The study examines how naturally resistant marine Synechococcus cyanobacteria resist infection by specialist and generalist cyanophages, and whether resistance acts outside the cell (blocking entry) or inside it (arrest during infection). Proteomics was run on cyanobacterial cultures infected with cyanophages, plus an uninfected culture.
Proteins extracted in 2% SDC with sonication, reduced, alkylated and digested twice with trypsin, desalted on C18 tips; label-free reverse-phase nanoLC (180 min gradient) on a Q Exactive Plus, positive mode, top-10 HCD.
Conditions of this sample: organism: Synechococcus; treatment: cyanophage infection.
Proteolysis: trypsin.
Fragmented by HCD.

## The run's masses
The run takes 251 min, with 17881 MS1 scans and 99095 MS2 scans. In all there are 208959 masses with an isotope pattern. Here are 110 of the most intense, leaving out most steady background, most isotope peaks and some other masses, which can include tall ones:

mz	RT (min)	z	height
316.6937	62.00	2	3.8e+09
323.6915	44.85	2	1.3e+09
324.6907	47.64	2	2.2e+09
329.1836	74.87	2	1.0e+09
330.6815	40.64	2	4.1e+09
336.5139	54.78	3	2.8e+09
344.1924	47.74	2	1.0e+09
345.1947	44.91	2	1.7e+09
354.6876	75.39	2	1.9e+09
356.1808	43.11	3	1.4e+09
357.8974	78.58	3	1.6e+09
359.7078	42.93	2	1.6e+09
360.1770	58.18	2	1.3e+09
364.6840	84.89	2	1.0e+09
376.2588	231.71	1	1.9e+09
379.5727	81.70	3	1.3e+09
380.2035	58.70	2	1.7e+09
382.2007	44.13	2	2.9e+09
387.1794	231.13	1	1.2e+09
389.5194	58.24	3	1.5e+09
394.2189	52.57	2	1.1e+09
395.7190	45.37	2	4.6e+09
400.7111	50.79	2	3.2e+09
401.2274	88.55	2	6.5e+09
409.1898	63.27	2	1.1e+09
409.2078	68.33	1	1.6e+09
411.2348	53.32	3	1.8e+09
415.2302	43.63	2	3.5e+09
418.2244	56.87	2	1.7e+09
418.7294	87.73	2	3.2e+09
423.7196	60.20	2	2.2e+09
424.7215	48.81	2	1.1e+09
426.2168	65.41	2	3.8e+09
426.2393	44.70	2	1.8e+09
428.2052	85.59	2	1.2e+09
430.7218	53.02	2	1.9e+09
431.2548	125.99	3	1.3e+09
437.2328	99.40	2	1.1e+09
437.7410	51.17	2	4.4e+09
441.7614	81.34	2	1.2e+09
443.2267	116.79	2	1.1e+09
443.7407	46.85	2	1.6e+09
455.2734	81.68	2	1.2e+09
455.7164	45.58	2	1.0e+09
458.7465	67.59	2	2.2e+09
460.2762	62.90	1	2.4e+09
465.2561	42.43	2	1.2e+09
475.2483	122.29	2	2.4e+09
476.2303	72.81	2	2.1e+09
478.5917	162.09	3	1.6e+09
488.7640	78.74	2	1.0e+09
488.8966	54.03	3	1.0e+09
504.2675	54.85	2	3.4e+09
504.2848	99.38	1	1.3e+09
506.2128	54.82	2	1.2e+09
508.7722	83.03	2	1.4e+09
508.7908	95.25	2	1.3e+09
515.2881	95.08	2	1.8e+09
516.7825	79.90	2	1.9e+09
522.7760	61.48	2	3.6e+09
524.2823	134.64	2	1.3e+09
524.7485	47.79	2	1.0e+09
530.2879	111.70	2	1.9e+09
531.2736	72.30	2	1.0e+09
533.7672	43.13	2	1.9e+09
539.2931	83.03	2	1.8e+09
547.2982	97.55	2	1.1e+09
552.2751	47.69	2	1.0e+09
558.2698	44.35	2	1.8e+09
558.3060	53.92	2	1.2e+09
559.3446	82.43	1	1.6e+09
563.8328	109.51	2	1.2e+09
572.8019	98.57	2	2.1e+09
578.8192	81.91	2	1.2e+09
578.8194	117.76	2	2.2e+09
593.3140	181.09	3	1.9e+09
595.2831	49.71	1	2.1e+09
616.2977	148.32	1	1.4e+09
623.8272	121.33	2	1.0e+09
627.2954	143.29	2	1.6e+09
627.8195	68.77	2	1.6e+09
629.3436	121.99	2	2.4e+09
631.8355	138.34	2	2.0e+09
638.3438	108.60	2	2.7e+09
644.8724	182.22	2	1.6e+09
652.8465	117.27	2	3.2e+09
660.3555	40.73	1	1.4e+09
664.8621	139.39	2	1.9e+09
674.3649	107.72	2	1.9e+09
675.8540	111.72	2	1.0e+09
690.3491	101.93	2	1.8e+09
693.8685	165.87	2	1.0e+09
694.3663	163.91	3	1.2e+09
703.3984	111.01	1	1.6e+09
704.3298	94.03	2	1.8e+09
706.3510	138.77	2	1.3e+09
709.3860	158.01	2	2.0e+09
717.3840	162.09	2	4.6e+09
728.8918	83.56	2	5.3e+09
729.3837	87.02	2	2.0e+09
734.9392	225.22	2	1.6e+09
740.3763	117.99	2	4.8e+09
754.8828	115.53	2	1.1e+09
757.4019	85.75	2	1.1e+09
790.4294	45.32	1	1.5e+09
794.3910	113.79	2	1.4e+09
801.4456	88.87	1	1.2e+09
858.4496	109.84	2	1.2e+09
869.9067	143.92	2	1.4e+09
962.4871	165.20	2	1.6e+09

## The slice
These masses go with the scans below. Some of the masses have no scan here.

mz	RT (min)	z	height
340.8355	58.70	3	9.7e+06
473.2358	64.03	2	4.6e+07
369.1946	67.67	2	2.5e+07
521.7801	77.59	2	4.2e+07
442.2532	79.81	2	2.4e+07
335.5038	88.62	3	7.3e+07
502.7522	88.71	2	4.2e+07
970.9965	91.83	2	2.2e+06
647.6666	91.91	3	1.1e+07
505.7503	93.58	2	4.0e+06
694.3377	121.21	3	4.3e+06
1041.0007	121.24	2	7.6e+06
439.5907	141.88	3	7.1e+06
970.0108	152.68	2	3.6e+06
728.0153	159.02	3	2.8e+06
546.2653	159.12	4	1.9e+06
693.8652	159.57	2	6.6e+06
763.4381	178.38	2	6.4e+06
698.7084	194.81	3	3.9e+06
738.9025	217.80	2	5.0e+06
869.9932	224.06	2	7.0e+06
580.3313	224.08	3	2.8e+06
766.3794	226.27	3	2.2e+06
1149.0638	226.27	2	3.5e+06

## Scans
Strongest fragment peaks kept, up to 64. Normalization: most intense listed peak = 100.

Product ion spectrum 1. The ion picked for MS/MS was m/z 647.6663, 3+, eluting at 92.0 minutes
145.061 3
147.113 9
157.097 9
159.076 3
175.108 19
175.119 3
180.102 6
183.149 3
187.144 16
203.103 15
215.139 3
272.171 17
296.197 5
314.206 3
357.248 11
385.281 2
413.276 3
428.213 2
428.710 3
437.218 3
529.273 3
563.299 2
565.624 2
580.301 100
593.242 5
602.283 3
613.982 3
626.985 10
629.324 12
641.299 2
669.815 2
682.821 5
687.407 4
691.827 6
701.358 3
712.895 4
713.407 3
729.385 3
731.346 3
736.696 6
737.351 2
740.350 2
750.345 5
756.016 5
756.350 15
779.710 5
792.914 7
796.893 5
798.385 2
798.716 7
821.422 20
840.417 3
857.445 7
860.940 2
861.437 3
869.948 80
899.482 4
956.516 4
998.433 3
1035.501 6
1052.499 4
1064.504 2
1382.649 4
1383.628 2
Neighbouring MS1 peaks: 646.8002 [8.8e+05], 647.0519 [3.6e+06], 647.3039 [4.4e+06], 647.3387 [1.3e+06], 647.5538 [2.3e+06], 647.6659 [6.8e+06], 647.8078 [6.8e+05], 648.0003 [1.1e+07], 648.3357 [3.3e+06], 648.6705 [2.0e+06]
Ion assignments:
147.113 y1
175.108 a2
203.103 b2
357.248 y3
428.213 int. QTTP
580.301 y15³⁺
613.982 y16³⁺
682.821 b12-H2O²⁺
687.407 y6
691.827 b12²⁺
712.895 y12²⁺
792.914 y13²⁺
821.422 y14²⁺
860.940 y15-H2O²⁺
861.437 y15-NH3²⁺
869.948 y15²⁺
899.482 y8
1382.649 b12
Assignment: TTPGC[+57.0215]QQLRPDQTTPIK
Match probability: 0.99
Runners-up: nothing close

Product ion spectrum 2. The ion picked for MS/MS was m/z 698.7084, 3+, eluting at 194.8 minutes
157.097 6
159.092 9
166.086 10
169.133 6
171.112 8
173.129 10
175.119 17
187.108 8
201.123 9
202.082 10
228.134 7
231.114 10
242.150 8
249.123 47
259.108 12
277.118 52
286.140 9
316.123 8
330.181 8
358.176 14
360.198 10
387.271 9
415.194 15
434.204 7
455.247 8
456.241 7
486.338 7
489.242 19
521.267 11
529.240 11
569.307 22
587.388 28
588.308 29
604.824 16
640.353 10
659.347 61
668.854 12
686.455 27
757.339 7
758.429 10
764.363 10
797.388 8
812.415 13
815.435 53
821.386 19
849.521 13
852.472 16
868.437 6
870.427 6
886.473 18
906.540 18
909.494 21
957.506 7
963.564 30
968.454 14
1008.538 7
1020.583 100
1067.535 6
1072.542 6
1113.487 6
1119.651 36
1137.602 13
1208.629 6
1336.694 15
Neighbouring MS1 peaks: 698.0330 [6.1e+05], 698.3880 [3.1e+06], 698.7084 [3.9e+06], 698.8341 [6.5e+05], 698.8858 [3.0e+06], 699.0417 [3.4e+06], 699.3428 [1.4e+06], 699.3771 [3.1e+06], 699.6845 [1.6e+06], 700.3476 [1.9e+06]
Ion assignments:
159.092 imm. W
175.119 y1
228.134 int. GLG
286.140 y5-NH3²⁺
330.181 y6²⁺
360.198 y3
455.247 b8²⁺
489.242 y4
569.307 b10²⁺
588.308 y5
604.824 b11²⁺
659.347 y6
668.854 b13²⁺
815.435 y8
852.472 b7
886.473 y9
909.494 b8
957.506 y10
1072.542 y11
1137.602 b10
1208.629 b11
1336.694 b13
Assignment: RPWLEGLGLDAAGVAVEQGR
Match probability: 0.99
Runners-up: nothing close
Another precursor seems to contribute: EFVGGGYVTVLVR [z=2] - b2 277.118, y3 387.271, y4 486.338, y5 587.388, y6 686.455, y7 849.521, y8 906.540, y9 963.564, y10 1020.583, y11 1119.651

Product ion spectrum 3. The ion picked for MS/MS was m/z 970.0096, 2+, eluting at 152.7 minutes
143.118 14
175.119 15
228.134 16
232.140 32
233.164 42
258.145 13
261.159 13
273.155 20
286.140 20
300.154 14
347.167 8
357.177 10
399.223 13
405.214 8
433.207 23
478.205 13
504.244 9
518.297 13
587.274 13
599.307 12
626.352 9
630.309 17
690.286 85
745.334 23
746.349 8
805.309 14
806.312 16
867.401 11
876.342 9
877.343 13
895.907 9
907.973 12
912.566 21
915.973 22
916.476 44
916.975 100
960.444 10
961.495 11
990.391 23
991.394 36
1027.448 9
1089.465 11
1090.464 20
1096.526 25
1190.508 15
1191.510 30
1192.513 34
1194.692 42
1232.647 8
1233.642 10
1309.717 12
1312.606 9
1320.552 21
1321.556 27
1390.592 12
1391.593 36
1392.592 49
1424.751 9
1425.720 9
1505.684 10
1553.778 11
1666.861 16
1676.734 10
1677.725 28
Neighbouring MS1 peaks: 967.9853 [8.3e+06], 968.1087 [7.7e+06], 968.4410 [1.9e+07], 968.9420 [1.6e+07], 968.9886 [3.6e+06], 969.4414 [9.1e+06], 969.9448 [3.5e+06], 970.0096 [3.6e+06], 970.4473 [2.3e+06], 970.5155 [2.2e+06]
Ion assignments:
175.119 y1
273.155 b2
630.309 b5
745.334 b6
912.566 y8
961.495 precursor-NH3²⁺
1194.692 y11
1309.717 y12
1424.751 y13
1553.778 y14
1666.861 y15
Assignment: SK[+57.0215]LEDDPANPELILTAR
Match probability: 0.30
Runners-up: [+57.0215]-SKLEDDPANPELILTAR 0.05
Same sequence; the site is what is uncertain.

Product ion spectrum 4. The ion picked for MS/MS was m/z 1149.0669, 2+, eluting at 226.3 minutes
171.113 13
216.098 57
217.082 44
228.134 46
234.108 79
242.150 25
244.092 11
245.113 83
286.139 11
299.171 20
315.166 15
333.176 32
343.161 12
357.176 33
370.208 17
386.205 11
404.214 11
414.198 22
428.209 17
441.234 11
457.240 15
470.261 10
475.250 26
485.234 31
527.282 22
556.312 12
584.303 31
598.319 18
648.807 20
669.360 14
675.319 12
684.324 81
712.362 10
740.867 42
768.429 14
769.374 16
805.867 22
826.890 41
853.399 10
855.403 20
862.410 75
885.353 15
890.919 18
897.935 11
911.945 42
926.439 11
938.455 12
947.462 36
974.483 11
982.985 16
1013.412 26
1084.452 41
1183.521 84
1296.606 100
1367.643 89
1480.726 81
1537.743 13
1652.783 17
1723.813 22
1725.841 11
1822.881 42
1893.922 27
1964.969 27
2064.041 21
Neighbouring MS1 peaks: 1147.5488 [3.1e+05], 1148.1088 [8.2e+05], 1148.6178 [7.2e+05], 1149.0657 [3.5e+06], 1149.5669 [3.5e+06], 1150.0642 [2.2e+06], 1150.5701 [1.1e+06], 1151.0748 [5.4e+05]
Ion assignments:
171.113 int. AV
216.098 y2-H2O
217.082 b2
228.134 int. VQ
234.108 y2
242.150 int. AIG
244.092 int. GDA
286.139 int. IGD
299.171 int. QAV
315.166 y3-H2O
333.176 y3
343.161 int. GDAV
357.176 int. AIGD
370.208 int. AAVQ
386.205 y4-H2O
404.214 y4
457.240 y5-H2O
475.250 y5
556.312 y6-H2O
648.807 b12²⁺
675.319 b13-H2O²⁺
684.324 b13²⁺
740.867 b14²⁺
769.374 b15²⁺
826.890 b16²⁺
853.399 b17-H2O²⁺
862.410 b17²⁺
885.353 b8
911.945 b18²⁺
938.455 b19-H2O²⁺
947.462 b19²⁺
982.985 b20²⁺
1013.412 b9
1084.452 b10
1183.521 b11
1296.606 b12
1367.643 b13
1480.726 b14
1537.743 b15
1652.783 b16
1723.813 b17
1822.881 b18
1893.922 b19
1964.969 b20
Assignment: DTTSDDIHQAVIAIGDAVAAVQS
Match probability: 0.99
Runners-up: nothing close

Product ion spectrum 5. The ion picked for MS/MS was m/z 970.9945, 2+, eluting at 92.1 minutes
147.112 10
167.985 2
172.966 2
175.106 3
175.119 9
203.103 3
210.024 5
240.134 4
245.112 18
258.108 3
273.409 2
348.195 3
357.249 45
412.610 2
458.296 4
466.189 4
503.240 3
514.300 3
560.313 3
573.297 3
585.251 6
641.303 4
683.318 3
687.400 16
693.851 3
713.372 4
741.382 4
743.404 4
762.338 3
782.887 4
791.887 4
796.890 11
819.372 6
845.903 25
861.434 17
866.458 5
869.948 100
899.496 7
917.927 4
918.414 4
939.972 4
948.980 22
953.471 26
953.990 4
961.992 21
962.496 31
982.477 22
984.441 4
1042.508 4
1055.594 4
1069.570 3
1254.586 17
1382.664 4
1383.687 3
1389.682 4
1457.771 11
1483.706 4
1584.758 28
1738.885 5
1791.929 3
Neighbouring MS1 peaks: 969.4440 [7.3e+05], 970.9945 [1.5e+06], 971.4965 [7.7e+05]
The same neutral mass as scan 1, in a different charge state and at about the same time. The peaks in common include scan 1's b2, b12, y1, y3, y6, y8 and y15²⁺.
Ion assignments:
147.112 y1
175.106 a2
203.103 b2
357.249 y3
458.296 y4
683.318 b12-NH3²⁺
687.400 y6
861.434 y15-NH3²⁺
869.948 y15²⁺
899.496 y8
961.992 precursor-H2O²⁺
962.496 precursor-NH3²⁺
1042.508 b9
1055.594 y9
1254.586 b11
1382.664 b12
1483.706 b13
1584.758 b14
1738.885 y15
Assignment: TTPGC[+57.0215]QQLRPDQTTPIK
Match probability: 0.99
Runners-up: nothing close

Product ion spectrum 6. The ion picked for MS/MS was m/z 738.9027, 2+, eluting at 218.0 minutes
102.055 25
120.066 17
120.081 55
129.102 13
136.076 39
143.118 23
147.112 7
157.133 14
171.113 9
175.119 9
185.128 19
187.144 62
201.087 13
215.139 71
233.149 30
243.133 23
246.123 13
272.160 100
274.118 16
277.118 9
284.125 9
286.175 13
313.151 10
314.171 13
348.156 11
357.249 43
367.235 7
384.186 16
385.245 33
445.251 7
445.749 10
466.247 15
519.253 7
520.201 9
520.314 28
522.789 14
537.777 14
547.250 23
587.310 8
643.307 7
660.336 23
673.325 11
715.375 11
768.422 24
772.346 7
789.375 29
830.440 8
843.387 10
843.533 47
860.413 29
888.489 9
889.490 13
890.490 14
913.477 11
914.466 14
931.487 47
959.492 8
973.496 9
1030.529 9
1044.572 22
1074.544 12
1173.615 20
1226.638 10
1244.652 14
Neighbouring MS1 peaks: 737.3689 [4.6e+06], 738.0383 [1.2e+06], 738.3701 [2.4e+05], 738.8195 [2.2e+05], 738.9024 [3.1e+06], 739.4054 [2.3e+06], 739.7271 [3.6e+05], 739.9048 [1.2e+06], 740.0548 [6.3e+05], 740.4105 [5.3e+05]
Ion assignments:
102.055 y1-H2O
120.066 y1
136.076 imm. Y
143.118 int. LG-CO
157.133 int. AL-CO
171.113 int. LG
185.128 int. AL
187.144 a2
201.087 int. EA
215.139 b2
233.149 y2
243.133 int. IE
272.160 b3
286.175 y3-H2O
313.151 int. PTN
314.171 int. IEA
357.249 a4
367.235 b4-H2O
384.186 int. PTNA
385.245 b4
547.250 int. PTNAY
660.336 int. PTNAYI
768.422 b8
913.477 b9-H2O
914.466 b9-NH3
931.487 b9
1044.572 b10
1074.544 y10-H2O
1173.615 b11
1226.638 b12-H2O
1244.652 b12
Assignment: TLGLPTNAYIEALT
Match probability: 0.99
Runners-up: nothing close

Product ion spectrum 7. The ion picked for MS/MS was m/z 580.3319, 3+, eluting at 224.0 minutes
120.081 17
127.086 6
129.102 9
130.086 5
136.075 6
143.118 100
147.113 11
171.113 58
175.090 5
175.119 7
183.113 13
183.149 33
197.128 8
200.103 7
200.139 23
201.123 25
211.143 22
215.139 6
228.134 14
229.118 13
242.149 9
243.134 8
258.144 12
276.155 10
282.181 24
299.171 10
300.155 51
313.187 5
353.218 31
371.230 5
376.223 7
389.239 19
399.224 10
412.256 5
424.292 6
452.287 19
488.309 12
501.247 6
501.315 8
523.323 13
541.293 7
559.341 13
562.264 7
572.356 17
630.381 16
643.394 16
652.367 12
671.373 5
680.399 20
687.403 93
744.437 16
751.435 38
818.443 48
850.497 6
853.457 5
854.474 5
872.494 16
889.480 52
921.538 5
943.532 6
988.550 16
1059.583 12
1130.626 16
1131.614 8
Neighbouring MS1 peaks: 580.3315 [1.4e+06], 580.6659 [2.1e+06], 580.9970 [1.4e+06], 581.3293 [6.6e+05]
Ion assignments:
129.102 y1-H2O
130.086 y1-NH3
143.118 a2
147.113 y1
171.113 b2
183.149 int. PI-CO
197.128 int. VP
200.103 int. GAA
201.123 int. EV-CO
211.143 int. PI
215.139 int. IE-CO
229.118 int. EV
242.149 int. AAV
243.134 int. IE
258.144 y2-H2O
276.155 y2
282.181 int. PIA
299.171 int. GAAV
300.155 b3
313.187 int. AAVA
353.218 int. PIAA
371.230 y3-H2O
389.239 y3
399.224 b4
452.287 int. PIAAV
488.309 y4
523.323 int. PIAAVA
559.341 y5
630.381 y6
680.399 b7
687.403 y7
751.435 b8
818.443 y8
850.497 b9
889.480 y9
921.538 b10
988.550 y10
1059.583 y11
1130.626 y12
Assignment: GIEVPIAAVAMGAAVIEK
Match probability: 0.99
Runners-up: nothing close

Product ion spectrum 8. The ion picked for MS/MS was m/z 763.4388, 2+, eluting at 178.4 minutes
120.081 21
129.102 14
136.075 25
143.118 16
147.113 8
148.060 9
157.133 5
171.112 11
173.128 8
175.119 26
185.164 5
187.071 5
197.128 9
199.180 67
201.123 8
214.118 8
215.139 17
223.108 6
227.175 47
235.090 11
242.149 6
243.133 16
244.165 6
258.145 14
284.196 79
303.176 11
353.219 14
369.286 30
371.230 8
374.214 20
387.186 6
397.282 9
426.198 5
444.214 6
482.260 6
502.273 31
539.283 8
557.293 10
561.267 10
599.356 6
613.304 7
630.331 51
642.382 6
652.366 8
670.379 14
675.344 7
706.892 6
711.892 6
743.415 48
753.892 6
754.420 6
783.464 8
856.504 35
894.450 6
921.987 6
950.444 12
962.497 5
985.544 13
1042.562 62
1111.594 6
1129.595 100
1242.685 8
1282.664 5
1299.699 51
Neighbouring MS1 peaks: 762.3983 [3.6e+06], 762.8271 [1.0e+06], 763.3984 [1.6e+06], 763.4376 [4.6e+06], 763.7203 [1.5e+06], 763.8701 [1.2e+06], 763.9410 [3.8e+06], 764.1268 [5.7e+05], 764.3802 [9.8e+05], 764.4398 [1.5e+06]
Ion assignments:
143.118 int. LG-CO
171.112 int. LG
173.128 int. LS-CO
175.119 y1
187.071 int. GE
199.180 a2
201.123 int. LS
215.139 int. EL-CO
227.175 b2
242.149 int. LQ
243.133 int. EL
258.145 int. GLS
284.196 b3
303.176 y2
369.286 a4
371.230 int. LGLS
374.214 y3
387.186 int. LSGE
397.282 b4
502.273 y4
613.304 y5-NH3
630.331 y5
642.382 a7
652.366 b7-H2O
670.379 b7
706.892 y13²⁺
743.415 y6
783.464 b8
856.504 y7
985.544 y8
1042.562 y9
1111.594 y10-H2O
1129.595 y10
1242.685 y11
1282.664 y12-NH3
1299.699 y12
Assignment: LLGLSGELLQQAQR
Match probability: 0.99
Runners-up: nothing close

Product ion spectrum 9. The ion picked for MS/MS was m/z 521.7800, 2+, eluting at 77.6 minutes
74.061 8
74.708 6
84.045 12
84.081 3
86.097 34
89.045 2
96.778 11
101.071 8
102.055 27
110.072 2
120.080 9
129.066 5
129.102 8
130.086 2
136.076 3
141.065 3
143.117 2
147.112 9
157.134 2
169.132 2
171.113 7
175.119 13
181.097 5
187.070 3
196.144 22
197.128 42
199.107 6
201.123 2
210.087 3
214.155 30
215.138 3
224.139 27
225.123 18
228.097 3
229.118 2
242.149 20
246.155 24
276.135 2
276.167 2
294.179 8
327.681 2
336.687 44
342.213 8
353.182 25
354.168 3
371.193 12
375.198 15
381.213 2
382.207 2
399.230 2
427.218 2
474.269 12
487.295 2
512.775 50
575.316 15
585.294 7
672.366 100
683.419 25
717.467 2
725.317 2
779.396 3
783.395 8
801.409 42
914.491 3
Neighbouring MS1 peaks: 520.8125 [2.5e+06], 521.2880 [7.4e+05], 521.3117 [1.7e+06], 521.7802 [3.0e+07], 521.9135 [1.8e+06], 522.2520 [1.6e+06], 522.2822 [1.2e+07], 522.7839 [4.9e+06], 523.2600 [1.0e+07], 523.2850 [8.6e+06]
Ion assignments:
74.061 imm. T
84.045 imm. E-H2O
86.097 imm. L/I
101.071 a1
102.055 imm. E
171.113 int. PT-CO
175.119 y1
181.097 int. PT-H2O
199.107 int. PT
201.123 int. TV
214.155 a2
224.139 b2-H2O
225.123 b2-NH3
229.118 int. VE
242.149 b2
246.155 y2
327.681 y6-H2O²⁺
336.687 y6²⁺
353.182 b3-H2O
354.168 b3-NH3
371.193 b3
375.198 y3
427.218 int. EPTV
474.269 y4
512.775 precursor-H2O²⁺
575.316 y5
672.366 y6
779.396 b7-H2O
783.395 y7-H2O
801.409 y7
914.491 y8
Assignment: QLEPTVEAR
Match probability: 0.99
Runners-up: nothing close

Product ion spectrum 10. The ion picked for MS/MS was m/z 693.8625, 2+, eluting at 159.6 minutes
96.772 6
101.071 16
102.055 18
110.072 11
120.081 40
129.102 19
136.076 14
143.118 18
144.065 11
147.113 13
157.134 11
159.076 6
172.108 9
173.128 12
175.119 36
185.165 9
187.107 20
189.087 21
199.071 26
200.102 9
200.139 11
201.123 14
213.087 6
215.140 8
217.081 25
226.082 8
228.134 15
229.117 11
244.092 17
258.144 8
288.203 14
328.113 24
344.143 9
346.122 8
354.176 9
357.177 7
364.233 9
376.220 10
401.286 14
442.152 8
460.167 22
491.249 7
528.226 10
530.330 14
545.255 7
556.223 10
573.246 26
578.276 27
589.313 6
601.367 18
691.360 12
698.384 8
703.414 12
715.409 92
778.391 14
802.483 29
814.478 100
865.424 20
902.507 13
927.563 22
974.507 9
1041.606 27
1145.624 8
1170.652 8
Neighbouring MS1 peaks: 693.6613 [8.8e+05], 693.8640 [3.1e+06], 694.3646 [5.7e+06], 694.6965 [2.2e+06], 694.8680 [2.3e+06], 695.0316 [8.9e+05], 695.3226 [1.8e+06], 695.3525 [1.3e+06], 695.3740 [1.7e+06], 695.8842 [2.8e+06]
Ion assignments:
102.055 imm. E
175.119 y1
189.087 a2
199.071 b2-H2O
200.139 int. NL-CO
217.081 b2
226.082 int. EN-H2O
228.134 int. NL
244.092 int. EN
288.203 y2
328.113 b3-H2O
346.122 b3
357.177 int. ENL
401.286 y3
442.152 b4-H2O
460.167 b4
530.330 y4
545.255 a5
556.223 b5-NH3
573.246 b5
601.367 y5
698.384 y6-NH3
715.409 y6
814.478 y7
927.563 y8
1041.606 y9
1170.652 y10
Assignment: DTENLVNAELLR
Match probability: 0.99
Runners-up: nothing close
Another precursor seems to contribute: LLHPELVIDDASSLSDTQK [z=3] - y1 147.113, b3 364.233, y3 376.220, y4 491.249, y5 578.276, y6 691.360, b6 703.414, y7 778.391, b7 802.483, y8 865.424, b10 1145.624

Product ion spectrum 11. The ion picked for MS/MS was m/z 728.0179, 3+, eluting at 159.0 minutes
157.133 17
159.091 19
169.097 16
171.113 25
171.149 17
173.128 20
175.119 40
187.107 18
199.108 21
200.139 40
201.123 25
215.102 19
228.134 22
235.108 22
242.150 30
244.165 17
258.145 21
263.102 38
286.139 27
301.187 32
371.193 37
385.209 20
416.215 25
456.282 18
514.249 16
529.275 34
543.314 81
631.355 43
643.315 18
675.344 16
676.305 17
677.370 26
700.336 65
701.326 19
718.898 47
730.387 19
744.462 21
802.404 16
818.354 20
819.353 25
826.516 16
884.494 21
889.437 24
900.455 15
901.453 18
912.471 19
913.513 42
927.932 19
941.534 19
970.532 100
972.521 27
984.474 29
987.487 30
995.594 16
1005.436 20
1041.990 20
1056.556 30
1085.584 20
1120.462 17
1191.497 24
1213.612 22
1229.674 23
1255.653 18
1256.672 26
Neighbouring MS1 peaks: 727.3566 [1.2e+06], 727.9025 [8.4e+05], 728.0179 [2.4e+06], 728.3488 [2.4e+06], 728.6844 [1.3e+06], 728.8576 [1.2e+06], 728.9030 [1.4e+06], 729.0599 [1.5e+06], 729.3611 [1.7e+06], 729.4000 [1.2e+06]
Ion assignments:
175.119 y1
187.107 a2
215.102 b2
258.145 int. SLG
529.275 y4
643.315 y5
676.305 b12-H2O²⁺
700.336 y6
900.455 y8
901.453 b8
927.932 y16²⁺
984.474 y17²⁺
987.487 y9
1041.990 y18²⁺
Assignment: VDLDLAHHYMSSLGNPEQR
Match probability: 0.99
Runners-up: nothing close

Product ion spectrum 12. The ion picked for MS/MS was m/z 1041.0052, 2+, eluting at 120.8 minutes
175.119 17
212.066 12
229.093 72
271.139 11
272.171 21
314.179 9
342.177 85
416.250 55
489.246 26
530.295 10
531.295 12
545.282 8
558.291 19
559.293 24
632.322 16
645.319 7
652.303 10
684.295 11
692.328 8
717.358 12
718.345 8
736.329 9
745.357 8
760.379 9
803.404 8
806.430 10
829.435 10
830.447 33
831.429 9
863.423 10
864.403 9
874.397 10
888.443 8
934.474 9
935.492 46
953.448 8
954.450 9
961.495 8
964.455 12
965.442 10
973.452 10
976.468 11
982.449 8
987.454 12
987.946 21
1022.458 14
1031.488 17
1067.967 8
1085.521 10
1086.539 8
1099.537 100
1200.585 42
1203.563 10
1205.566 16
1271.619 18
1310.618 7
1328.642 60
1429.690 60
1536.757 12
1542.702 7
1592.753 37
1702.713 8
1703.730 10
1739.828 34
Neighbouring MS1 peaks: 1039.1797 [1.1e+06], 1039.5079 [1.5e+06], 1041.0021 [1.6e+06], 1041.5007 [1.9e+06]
Ion assignments:
212.066 b2-NH3
229.093 b2
314.179 a3
342.177 b3
416.250 y4
489.246 b4
632.322 y6
652.303 b5
684.295 int. PNQQSE
736.329 b6-NH3
760.379 y7
888.443 y8
964.455 b9-H2O
965.442 b9-NH3
1099.537 y10
1200.585 y11
1271.619 y12
1328.642 y13
1429.690 y14
1592.753 y15
1739.828 y16
Assignment: NNIFYTGATPNQQSEPATK
Match probability: 0.99
Runners-up: nothing close

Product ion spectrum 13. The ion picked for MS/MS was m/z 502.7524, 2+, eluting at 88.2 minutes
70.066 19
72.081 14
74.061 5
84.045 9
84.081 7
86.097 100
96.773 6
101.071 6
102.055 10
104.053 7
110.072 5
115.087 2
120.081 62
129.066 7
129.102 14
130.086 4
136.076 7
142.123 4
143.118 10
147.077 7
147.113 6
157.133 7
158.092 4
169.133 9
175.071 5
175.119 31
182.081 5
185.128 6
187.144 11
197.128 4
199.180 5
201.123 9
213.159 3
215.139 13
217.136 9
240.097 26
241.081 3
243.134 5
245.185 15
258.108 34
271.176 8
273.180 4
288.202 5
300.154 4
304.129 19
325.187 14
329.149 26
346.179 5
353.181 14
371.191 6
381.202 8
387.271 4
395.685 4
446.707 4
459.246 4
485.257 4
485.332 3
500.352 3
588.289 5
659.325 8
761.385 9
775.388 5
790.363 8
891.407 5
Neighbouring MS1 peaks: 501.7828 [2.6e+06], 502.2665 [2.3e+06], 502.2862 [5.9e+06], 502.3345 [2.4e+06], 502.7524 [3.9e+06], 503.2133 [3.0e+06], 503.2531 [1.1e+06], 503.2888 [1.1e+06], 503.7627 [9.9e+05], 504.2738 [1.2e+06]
Ion assignments:
74.061 imm. T
84.045 imm. E-H2O
86.097 imm. L/I
102.055 imm. E
104.053 imm. M
110.072 imm. H
120.081 imm. F
158.092 y1-NH3
175.119 y1
187.144 a2
197.128 b2-H2O
215.139 b2
346.179 b3
395.685 y6²⁺
459.246 y3
588.289 y4
659.325 y5
790.363 y6
891.407 y7
Assignment: LTMAEHFR
Match probability: 0.99
Runners-up: nothing close

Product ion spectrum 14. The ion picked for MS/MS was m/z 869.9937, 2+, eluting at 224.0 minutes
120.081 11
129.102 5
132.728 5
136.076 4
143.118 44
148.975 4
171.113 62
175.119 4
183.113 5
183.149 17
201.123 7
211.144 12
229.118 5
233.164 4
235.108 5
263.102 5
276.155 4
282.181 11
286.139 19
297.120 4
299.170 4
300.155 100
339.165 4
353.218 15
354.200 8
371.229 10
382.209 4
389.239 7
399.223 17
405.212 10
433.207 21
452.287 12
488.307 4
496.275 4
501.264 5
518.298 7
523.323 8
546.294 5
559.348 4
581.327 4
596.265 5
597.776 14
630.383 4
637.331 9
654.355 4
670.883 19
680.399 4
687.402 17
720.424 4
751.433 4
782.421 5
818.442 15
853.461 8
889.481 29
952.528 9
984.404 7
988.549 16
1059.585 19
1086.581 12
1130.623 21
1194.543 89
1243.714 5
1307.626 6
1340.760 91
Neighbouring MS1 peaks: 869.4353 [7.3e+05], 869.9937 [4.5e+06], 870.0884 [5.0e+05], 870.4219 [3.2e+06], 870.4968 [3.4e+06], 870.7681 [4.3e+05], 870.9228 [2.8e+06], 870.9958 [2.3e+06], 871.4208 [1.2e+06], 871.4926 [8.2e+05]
Same neutral mass as scan 7, at another charge and at about the same time. Shared peaks include that scan's y5, y6, y7, y8, y9, y10, y11 and y12.
Ion assignments:
129.102 y1-H2O
143.118 a2
171.113 b2
183.149 int. PI-CO
201.123 int. EV-CO
211.144 int. PI
229.118 int. EV
276.155 y2
282.181 int. PIA
299.170 int. GAAV
300.155 b3
353.218 int. PIAA
371.229 y3-H2O
389.239 y3
399.223 b4
452.287 int. PIAAV
488.307 y4
496.275 b5
523.323 int. PIAAVA
559.348 y5
630.383 y6
670.883 y14²⁺
680.399 b7
687.402 y7
720.424 y15²⁺
751.433 b8
818.442 y8
889.481 y9
988.549 y10
1059.585 y11
1130.623 y12
1243.714 y13
1340.760 y14
Assignment: GIEVPIAAVAMGAAVIEK
Match probability: 0.99
Runners-up: nothing close

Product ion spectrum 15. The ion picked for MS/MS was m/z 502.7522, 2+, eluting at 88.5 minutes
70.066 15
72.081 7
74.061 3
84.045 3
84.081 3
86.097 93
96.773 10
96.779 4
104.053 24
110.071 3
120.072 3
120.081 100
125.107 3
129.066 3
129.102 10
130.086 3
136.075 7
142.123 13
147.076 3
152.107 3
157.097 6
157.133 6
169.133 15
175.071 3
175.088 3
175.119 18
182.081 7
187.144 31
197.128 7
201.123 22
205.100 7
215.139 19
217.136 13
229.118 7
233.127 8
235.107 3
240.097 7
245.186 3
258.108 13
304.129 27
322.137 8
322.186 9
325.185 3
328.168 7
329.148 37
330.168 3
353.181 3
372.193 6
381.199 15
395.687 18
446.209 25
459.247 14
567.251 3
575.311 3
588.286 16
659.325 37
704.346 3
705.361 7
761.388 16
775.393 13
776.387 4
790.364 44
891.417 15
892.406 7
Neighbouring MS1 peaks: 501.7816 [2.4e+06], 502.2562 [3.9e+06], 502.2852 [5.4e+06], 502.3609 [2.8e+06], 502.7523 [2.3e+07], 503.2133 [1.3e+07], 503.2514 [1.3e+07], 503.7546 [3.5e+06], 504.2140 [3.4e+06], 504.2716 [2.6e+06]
The same precursor as scan 13 and at about the same time. Shared peaks include scan 13's b2, y1, y3, y4, y5, y6, y6²⁺ and y7.
Ion assignments:
74.061 imm. T
84.045 imm. E-H2O
86.097 imm. L/I
104.053 imm. M
110.071 imm. H
120.081 imm. F
175.119 y1
187.144 a2
197.128 b2-H2O
215.139 b2
322.186 y2
328.168 b3-H2O
330.168 y5²⁺
395.687 y6²⁺
446.209 y7²⁺
459.247 y3
588.286 y4
659.325 y5
790.364 y6
891.417 y7
Assignment: LTMAEHFR
Match probability: 0.99
Runners-up: nothing close

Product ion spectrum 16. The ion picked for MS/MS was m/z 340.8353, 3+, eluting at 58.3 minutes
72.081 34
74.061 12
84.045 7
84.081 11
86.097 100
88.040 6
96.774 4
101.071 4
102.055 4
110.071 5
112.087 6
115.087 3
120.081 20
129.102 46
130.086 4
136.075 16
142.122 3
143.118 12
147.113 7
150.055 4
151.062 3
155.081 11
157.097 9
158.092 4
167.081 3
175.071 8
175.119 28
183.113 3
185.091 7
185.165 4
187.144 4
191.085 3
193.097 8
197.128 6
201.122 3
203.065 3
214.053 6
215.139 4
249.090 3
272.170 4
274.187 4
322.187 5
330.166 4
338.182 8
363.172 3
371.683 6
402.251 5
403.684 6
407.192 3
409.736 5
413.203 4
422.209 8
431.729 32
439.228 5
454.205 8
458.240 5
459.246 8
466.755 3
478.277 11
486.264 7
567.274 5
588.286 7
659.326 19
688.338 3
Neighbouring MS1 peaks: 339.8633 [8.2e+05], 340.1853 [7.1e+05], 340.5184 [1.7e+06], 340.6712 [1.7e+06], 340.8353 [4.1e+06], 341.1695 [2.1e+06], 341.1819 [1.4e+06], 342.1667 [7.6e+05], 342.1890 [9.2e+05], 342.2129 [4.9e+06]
Compared with scan 13, the neutral mass is about 15.99 Da heavier. The peaks in common include scan 13's b2, y1, y3, y4 and y5. Shifted by that mass, divided by the ion's charge: that scan's y6²⁺ to 403.684.
Ion assignments:
74.061 imm. T
84.045 imm. E-H2O
86.097 imm. L/I
102.055 imm. E
110.071 imm. H
112.087 imm. R-NH3
120.081 imm. F
158.092 y1-NH3
175.119 y1
187.144 a2
197.128 b2-H2O
215.139 b2
322.187 y2
330.166 y5²⁺
371.683 y6-CH4SO²⁺
403.684 y6²⁺
422.209 y7-CH4SO²⁺
454.205 y7²⁺
459.246 y3
588.286 y4
659.326 y5
Assignment: LTM[+15.9949]AEHFR
Match probability: 0.99
Runners-up: nothing close

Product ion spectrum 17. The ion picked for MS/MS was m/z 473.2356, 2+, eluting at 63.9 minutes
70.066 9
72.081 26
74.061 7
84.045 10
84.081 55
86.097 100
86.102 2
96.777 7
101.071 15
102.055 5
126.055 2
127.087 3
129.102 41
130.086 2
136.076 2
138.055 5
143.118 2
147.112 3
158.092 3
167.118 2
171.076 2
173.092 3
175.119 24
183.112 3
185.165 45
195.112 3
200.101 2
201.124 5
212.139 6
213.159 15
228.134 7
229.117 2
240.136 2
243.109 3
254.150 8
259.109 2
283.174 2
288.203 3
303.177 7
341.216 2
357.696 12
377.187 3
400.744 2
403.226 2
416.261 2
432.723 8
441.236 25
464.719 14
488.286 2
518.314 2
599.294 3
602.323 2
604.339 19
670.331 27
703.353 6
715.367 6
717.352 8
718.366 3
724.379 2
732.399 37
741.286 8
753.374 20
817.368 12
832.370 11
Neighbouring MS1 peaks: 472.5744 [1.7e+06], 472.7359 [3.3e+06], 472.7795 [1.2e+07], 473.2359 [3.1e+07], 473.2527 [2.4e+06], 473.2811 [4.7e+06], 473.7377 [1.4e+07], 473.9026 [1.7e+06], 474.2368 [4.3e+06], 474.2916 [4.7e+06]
Ion assignments:
84.045 imm. E-H2O
86.097 imm. L/I
102.055 imm. E
158.092 y1-NH3
175.119 y1
201.124 a2
229.117 b2
288.203 y2
464.719 precursor-NH3²⁺
488.286 y4
602.323 y5
717.352 y6
832.370 y7
Assignment: IDDNAEIR
Match probability: 0.85
Runners-up: nothing close
Another precursor seems to contribute: LVQSTLQR [z=2] - b2 213.159, y2 303.177, b3 341.216, y3 416.261, y5 604.339, y6 732.399

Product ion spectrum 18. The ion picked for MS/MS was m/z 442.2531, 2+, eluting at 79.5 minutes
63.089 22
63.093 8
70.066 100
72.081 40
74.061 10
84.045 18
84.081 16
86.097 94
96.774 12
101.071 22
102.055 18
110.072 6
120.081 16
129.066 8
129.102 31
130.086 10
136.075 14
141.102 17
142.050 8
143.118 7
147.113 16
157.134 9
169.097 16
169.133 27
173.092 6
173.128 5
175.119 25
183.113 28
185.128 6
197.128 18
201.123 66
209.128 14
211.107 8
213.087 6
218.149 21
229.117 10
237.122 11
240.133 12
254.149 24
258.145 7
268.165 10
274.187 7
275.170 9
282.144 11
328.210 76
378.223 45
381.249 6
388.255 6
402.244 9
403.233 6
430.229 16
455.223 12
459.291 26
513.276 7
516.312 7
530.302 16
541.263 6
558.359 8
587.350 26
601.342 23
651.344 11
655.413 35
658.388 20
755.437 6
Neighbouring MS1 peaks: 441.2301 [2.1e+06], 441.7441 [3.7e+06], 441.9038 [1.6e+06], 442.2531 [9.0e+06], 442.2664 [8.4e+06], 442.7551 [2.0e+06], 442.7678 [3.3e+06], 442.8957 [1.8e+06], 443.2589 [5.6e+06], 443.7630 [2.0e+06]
Ion assignments:
70.066 imm. P
72.081 imm. V
84.045 imm. E-H2O
86.097 imm. L/I
101.071 a2
102.055 imm. E
129.066 b2
175.119 y1
240.133 int. APA
378.223 y7²⁺
403.233 y3
516.312 y4
587.350 y5
658.388 y6
755.437 y7
Assignment: GAPAALVER
Match probability: 0.99
Runners-up: nothing close

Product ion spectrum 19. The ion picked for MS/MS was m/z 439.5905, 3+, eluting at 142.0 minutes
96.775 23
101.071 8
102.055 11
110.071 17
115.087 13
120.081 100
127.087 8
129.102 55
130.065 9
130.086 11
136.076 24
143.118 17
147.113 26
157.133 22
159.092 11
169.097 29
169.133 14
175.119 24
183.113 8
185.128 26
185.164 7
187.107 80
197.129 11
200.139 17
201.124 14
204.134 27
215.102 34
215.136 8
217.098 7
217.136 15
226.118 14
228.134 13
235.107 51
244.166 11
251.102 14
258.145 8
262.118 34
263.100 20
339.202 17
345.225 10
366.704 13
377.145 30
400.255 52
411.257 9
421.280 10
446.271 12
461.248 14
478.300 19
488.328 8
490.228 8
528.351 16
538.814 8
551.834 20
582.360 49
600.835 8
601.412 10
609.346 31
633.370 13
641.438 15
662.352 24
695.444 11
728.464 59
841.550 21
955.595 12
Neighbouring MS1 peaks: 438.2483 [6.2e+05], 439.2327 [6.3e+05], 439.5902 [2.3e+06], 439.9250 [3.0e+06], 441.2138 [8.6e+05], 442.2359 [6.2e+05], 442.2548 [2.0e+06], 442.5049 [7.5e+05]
Ion assignments:
120.081 imm. F
129.102 y1-H2O
130.086 y1-NH3
147.113 y1
169.133 int. PV-CO
183.113 int. LS-H2O
187.107 a2
197.129 int. PV
200.139 int. NL-CO
201.124 int. LS
204.134 y2
215.102 b2
228.134 int. NL
235.107 int. DF-CO
262.118 int. FN
263.100 int. DF
377.145 int. DFN
400.255 y4
421.280 y8²⁺
478.300 y9²⁺
490.228 int. DFNL
528.351 y5
551.834 y10²⁺
600.835 y11-NH3²⁺
609.346 y11²⁺
641.438 y6
728.464 y7
841.550 y8
955.595 y9
Assignment: VDFNLSIKPVGK
Match probability: 0.99
Runners-up: nothing close

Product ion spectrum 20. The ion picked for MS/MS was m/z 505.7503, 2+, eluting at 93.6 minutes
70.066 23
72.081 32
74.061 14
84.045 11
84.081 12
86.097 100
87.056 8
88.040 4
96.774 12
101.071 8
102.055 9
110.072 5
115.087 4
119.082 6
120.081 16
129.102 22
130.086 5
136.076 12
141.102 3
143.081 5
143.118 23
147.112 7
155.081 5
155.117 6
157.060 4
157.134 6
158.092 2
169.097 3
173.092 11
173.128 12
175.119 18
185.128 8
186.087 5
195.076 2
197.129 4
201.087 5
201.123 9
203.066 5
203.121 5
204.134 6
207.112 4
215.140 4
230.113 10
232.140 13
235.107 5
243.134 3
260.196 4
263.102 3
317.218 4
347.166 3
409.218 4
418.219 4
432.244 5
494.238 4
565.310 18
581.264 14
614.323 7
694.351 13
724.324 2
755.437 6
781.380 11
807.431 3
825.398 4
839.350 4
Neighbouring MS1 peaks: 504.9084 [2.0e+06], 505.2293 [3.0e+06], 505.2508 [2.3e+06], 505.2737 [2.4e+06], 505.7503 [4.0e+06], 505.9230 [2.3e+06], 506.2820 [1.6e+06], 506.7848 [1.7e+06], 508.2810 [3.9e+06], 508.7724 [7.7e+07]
Ion assignments:
74.061 a1
84.045 imm. Q-NH3
86.097 imm. L/I
88.040 imm. D
101.071 imm. Q
120.081 imm. F
158.092 y1-NH3
175.119 y1
230.113 b2
232.140 y2
347.166 y3
494.238 y4
581.264 y5
694.351 y6
781.380 y7
Assignment: TQSISFDGR
Match probability: 0.99
Runners-up: nothing close

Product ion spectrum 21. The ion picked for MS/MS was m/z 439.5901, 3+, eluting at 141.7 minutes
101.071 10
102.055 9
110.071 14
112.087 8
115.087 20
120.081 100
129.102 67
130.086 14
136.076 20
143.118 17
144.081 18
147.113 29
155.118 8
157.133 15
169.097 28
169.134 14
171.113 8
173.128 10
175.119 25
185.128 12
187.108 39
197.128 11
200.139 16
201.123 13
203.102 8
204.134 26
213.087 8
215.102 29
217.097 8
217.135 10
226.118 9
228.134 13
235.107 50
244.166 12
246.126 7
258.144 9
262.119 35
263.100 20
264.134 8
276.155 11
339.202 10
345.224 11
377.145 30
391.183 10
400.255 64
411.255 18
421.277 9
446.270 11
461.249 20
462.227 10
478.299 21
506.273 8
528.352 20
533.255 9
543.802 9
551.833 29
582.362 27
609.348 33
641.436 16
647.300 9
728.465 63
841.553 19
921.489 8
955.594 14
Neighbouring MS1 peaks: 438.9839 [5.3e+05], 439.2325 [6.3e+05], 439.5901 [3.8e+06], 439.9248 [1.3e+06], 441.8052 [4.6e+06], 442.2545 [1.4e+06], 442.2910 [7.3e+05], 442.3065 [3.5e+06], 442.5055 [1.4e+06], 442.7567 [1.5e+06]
The same precursor as scan 19 and at about the same time. The peaks in common include scan 19's y6, y7, y8, y8²⁺, y9, y9²⁺, y10²⁺ and y11²⁺.
Ion assignments:
120.081 imm. F
129.102 y1-H2O
130.086 y1-NH3
147.113 y1
169.134 int. PV-CO
173.128 int. LS-CO
187.108 a2
197.128 int. PV
200.139 int. NL-CO
201.123 int. LS
204.134 y2
215.102 b2
228.134 int. NL
235.107 int. DF-CO
262.119 int. FN
263.100 int. DF
377.145 int. DFN
400.255 y4
421.277 y8²⁺
478.299 y9²⁺
528.352 y5
551.833 y10²⁺
609.348 y11²⁺
641.436 y6
728.465 y7
841.553 y8
955.594 y9
Assignment: VDFNLSIKPVGK
Match probability: 0.99
Runners-up: nothing close

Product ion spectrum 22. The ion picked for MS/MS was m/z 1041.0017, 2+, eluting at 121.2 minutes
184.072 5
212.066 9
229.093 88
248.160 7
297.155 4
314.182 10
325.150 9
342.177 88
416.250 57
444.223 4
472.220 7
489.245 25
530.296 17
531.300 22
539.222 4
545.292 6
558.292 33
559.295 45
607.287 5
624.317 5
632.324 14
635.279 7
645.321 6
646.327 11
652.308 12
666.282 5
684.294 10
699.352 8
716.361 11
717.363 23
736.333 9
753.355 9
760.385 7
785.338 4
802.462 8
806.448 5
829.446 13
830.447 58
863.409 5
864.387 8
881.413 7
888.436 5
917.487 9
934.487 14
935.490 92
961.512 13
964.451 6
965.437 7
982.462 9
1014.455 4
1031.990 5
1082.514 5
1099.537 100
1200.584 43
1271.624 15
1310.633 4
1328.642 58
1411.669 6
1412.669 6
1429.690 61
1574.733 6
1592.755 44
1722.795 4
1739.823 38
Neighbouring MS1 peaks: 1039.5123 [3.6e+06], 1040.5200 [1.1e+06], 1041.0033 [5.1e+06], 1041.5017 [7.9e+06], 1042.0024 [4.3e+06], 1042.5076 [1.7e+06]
The same precursor as scan 12 and at about the same time. Recurring here: that scan's y8, y10, y11, y12, y13, y14, y15 and y16.
Ion assignments:
212.066 b2-NH3
229.093 b2
248.160 y2
314.182 a3
325.150 b3-NH3
342.177 b3
416.250 y4
472.220 b4-NH3
489.245 b4
545.292 y5
624.317 a5
632.324 y6
635.279 b5-NH3
652.308 b5
684.294 int. PNQQSE
736.333 b6-NH3
753.355 b6
760.385 y7
863.409 b8-H2O
864.387 b8-NH3
881.413 b8
888.436 y8
964.451 b9-H2O
965.437 b9-NH3
982.462 b9
1031.990 precursor-H2O²⁺
1082.514 y10-NH3
1099.537 y10
1200.584 y11
1271.624 y12
1310.633 y13-H2O
1328.642 y13
1411.669 y14-H2O
1412.669 y14-NH3
1429.690 y14
1574.733 y15-H2O
1592.755 y15
1722.795 y16-NH3
1739.823 y16
Assignment: NNIFYTGATPNQQSEPATK
Match probability: 0.99
Runners-up: nothing close

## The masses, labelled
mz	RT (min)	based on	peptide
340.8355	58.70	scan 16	LTM[+15.9949]AEHFR
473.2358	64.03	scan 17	IDDNAEIR
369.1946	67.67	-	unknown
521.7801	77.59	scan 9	QLEPTVEAR
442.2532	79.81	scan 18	GAPAALVER
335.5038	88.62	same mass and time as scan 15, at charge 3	LTMAEHFR
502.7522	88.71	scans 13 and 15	LTMAEHFR
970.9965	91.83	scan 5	TTPGC[+57.0215]QQLRPDQTTPIK
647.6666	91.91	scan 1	TTPGC[+57.0215]QQLRPDQTTPIK
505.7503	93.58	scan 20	TQSISFDGR
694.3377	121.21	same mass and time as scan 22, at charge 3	NNIFYTGATPNQQSEPATK
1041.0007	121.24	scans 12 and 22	NNIFYTGATPNQQSEPATK
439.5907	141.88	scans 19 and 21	VDFNLSIKPVGK
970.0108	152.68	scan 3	SK[+57.0215]LEDDPANPELILTAR (only a guess)
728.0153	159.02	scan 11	VDLDLAHHYMSSLGNPEQR
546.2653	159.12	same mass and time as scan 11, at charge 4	VDLDLAHHYMSSLGNPEQR
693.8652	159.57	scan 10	DTENLVNAELLR
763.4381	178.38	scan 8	LLGLSGELLQQAQR
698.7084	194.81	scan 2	RPWLEGLGLDAAGVAVEQGR
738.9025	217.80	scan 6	TLGLPTNAYIEALT
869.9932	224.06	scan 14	GIEVPIAAVAMGAAVIEK
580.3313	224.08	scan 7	GIEVPIAAVAMGAAVIEK
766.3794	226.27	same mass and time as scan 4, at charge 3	DTTSDDIHQAVIAIGDAVAAVQS
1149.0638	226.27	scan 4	DTTSDDIHQAVIAIGDAVAAVQS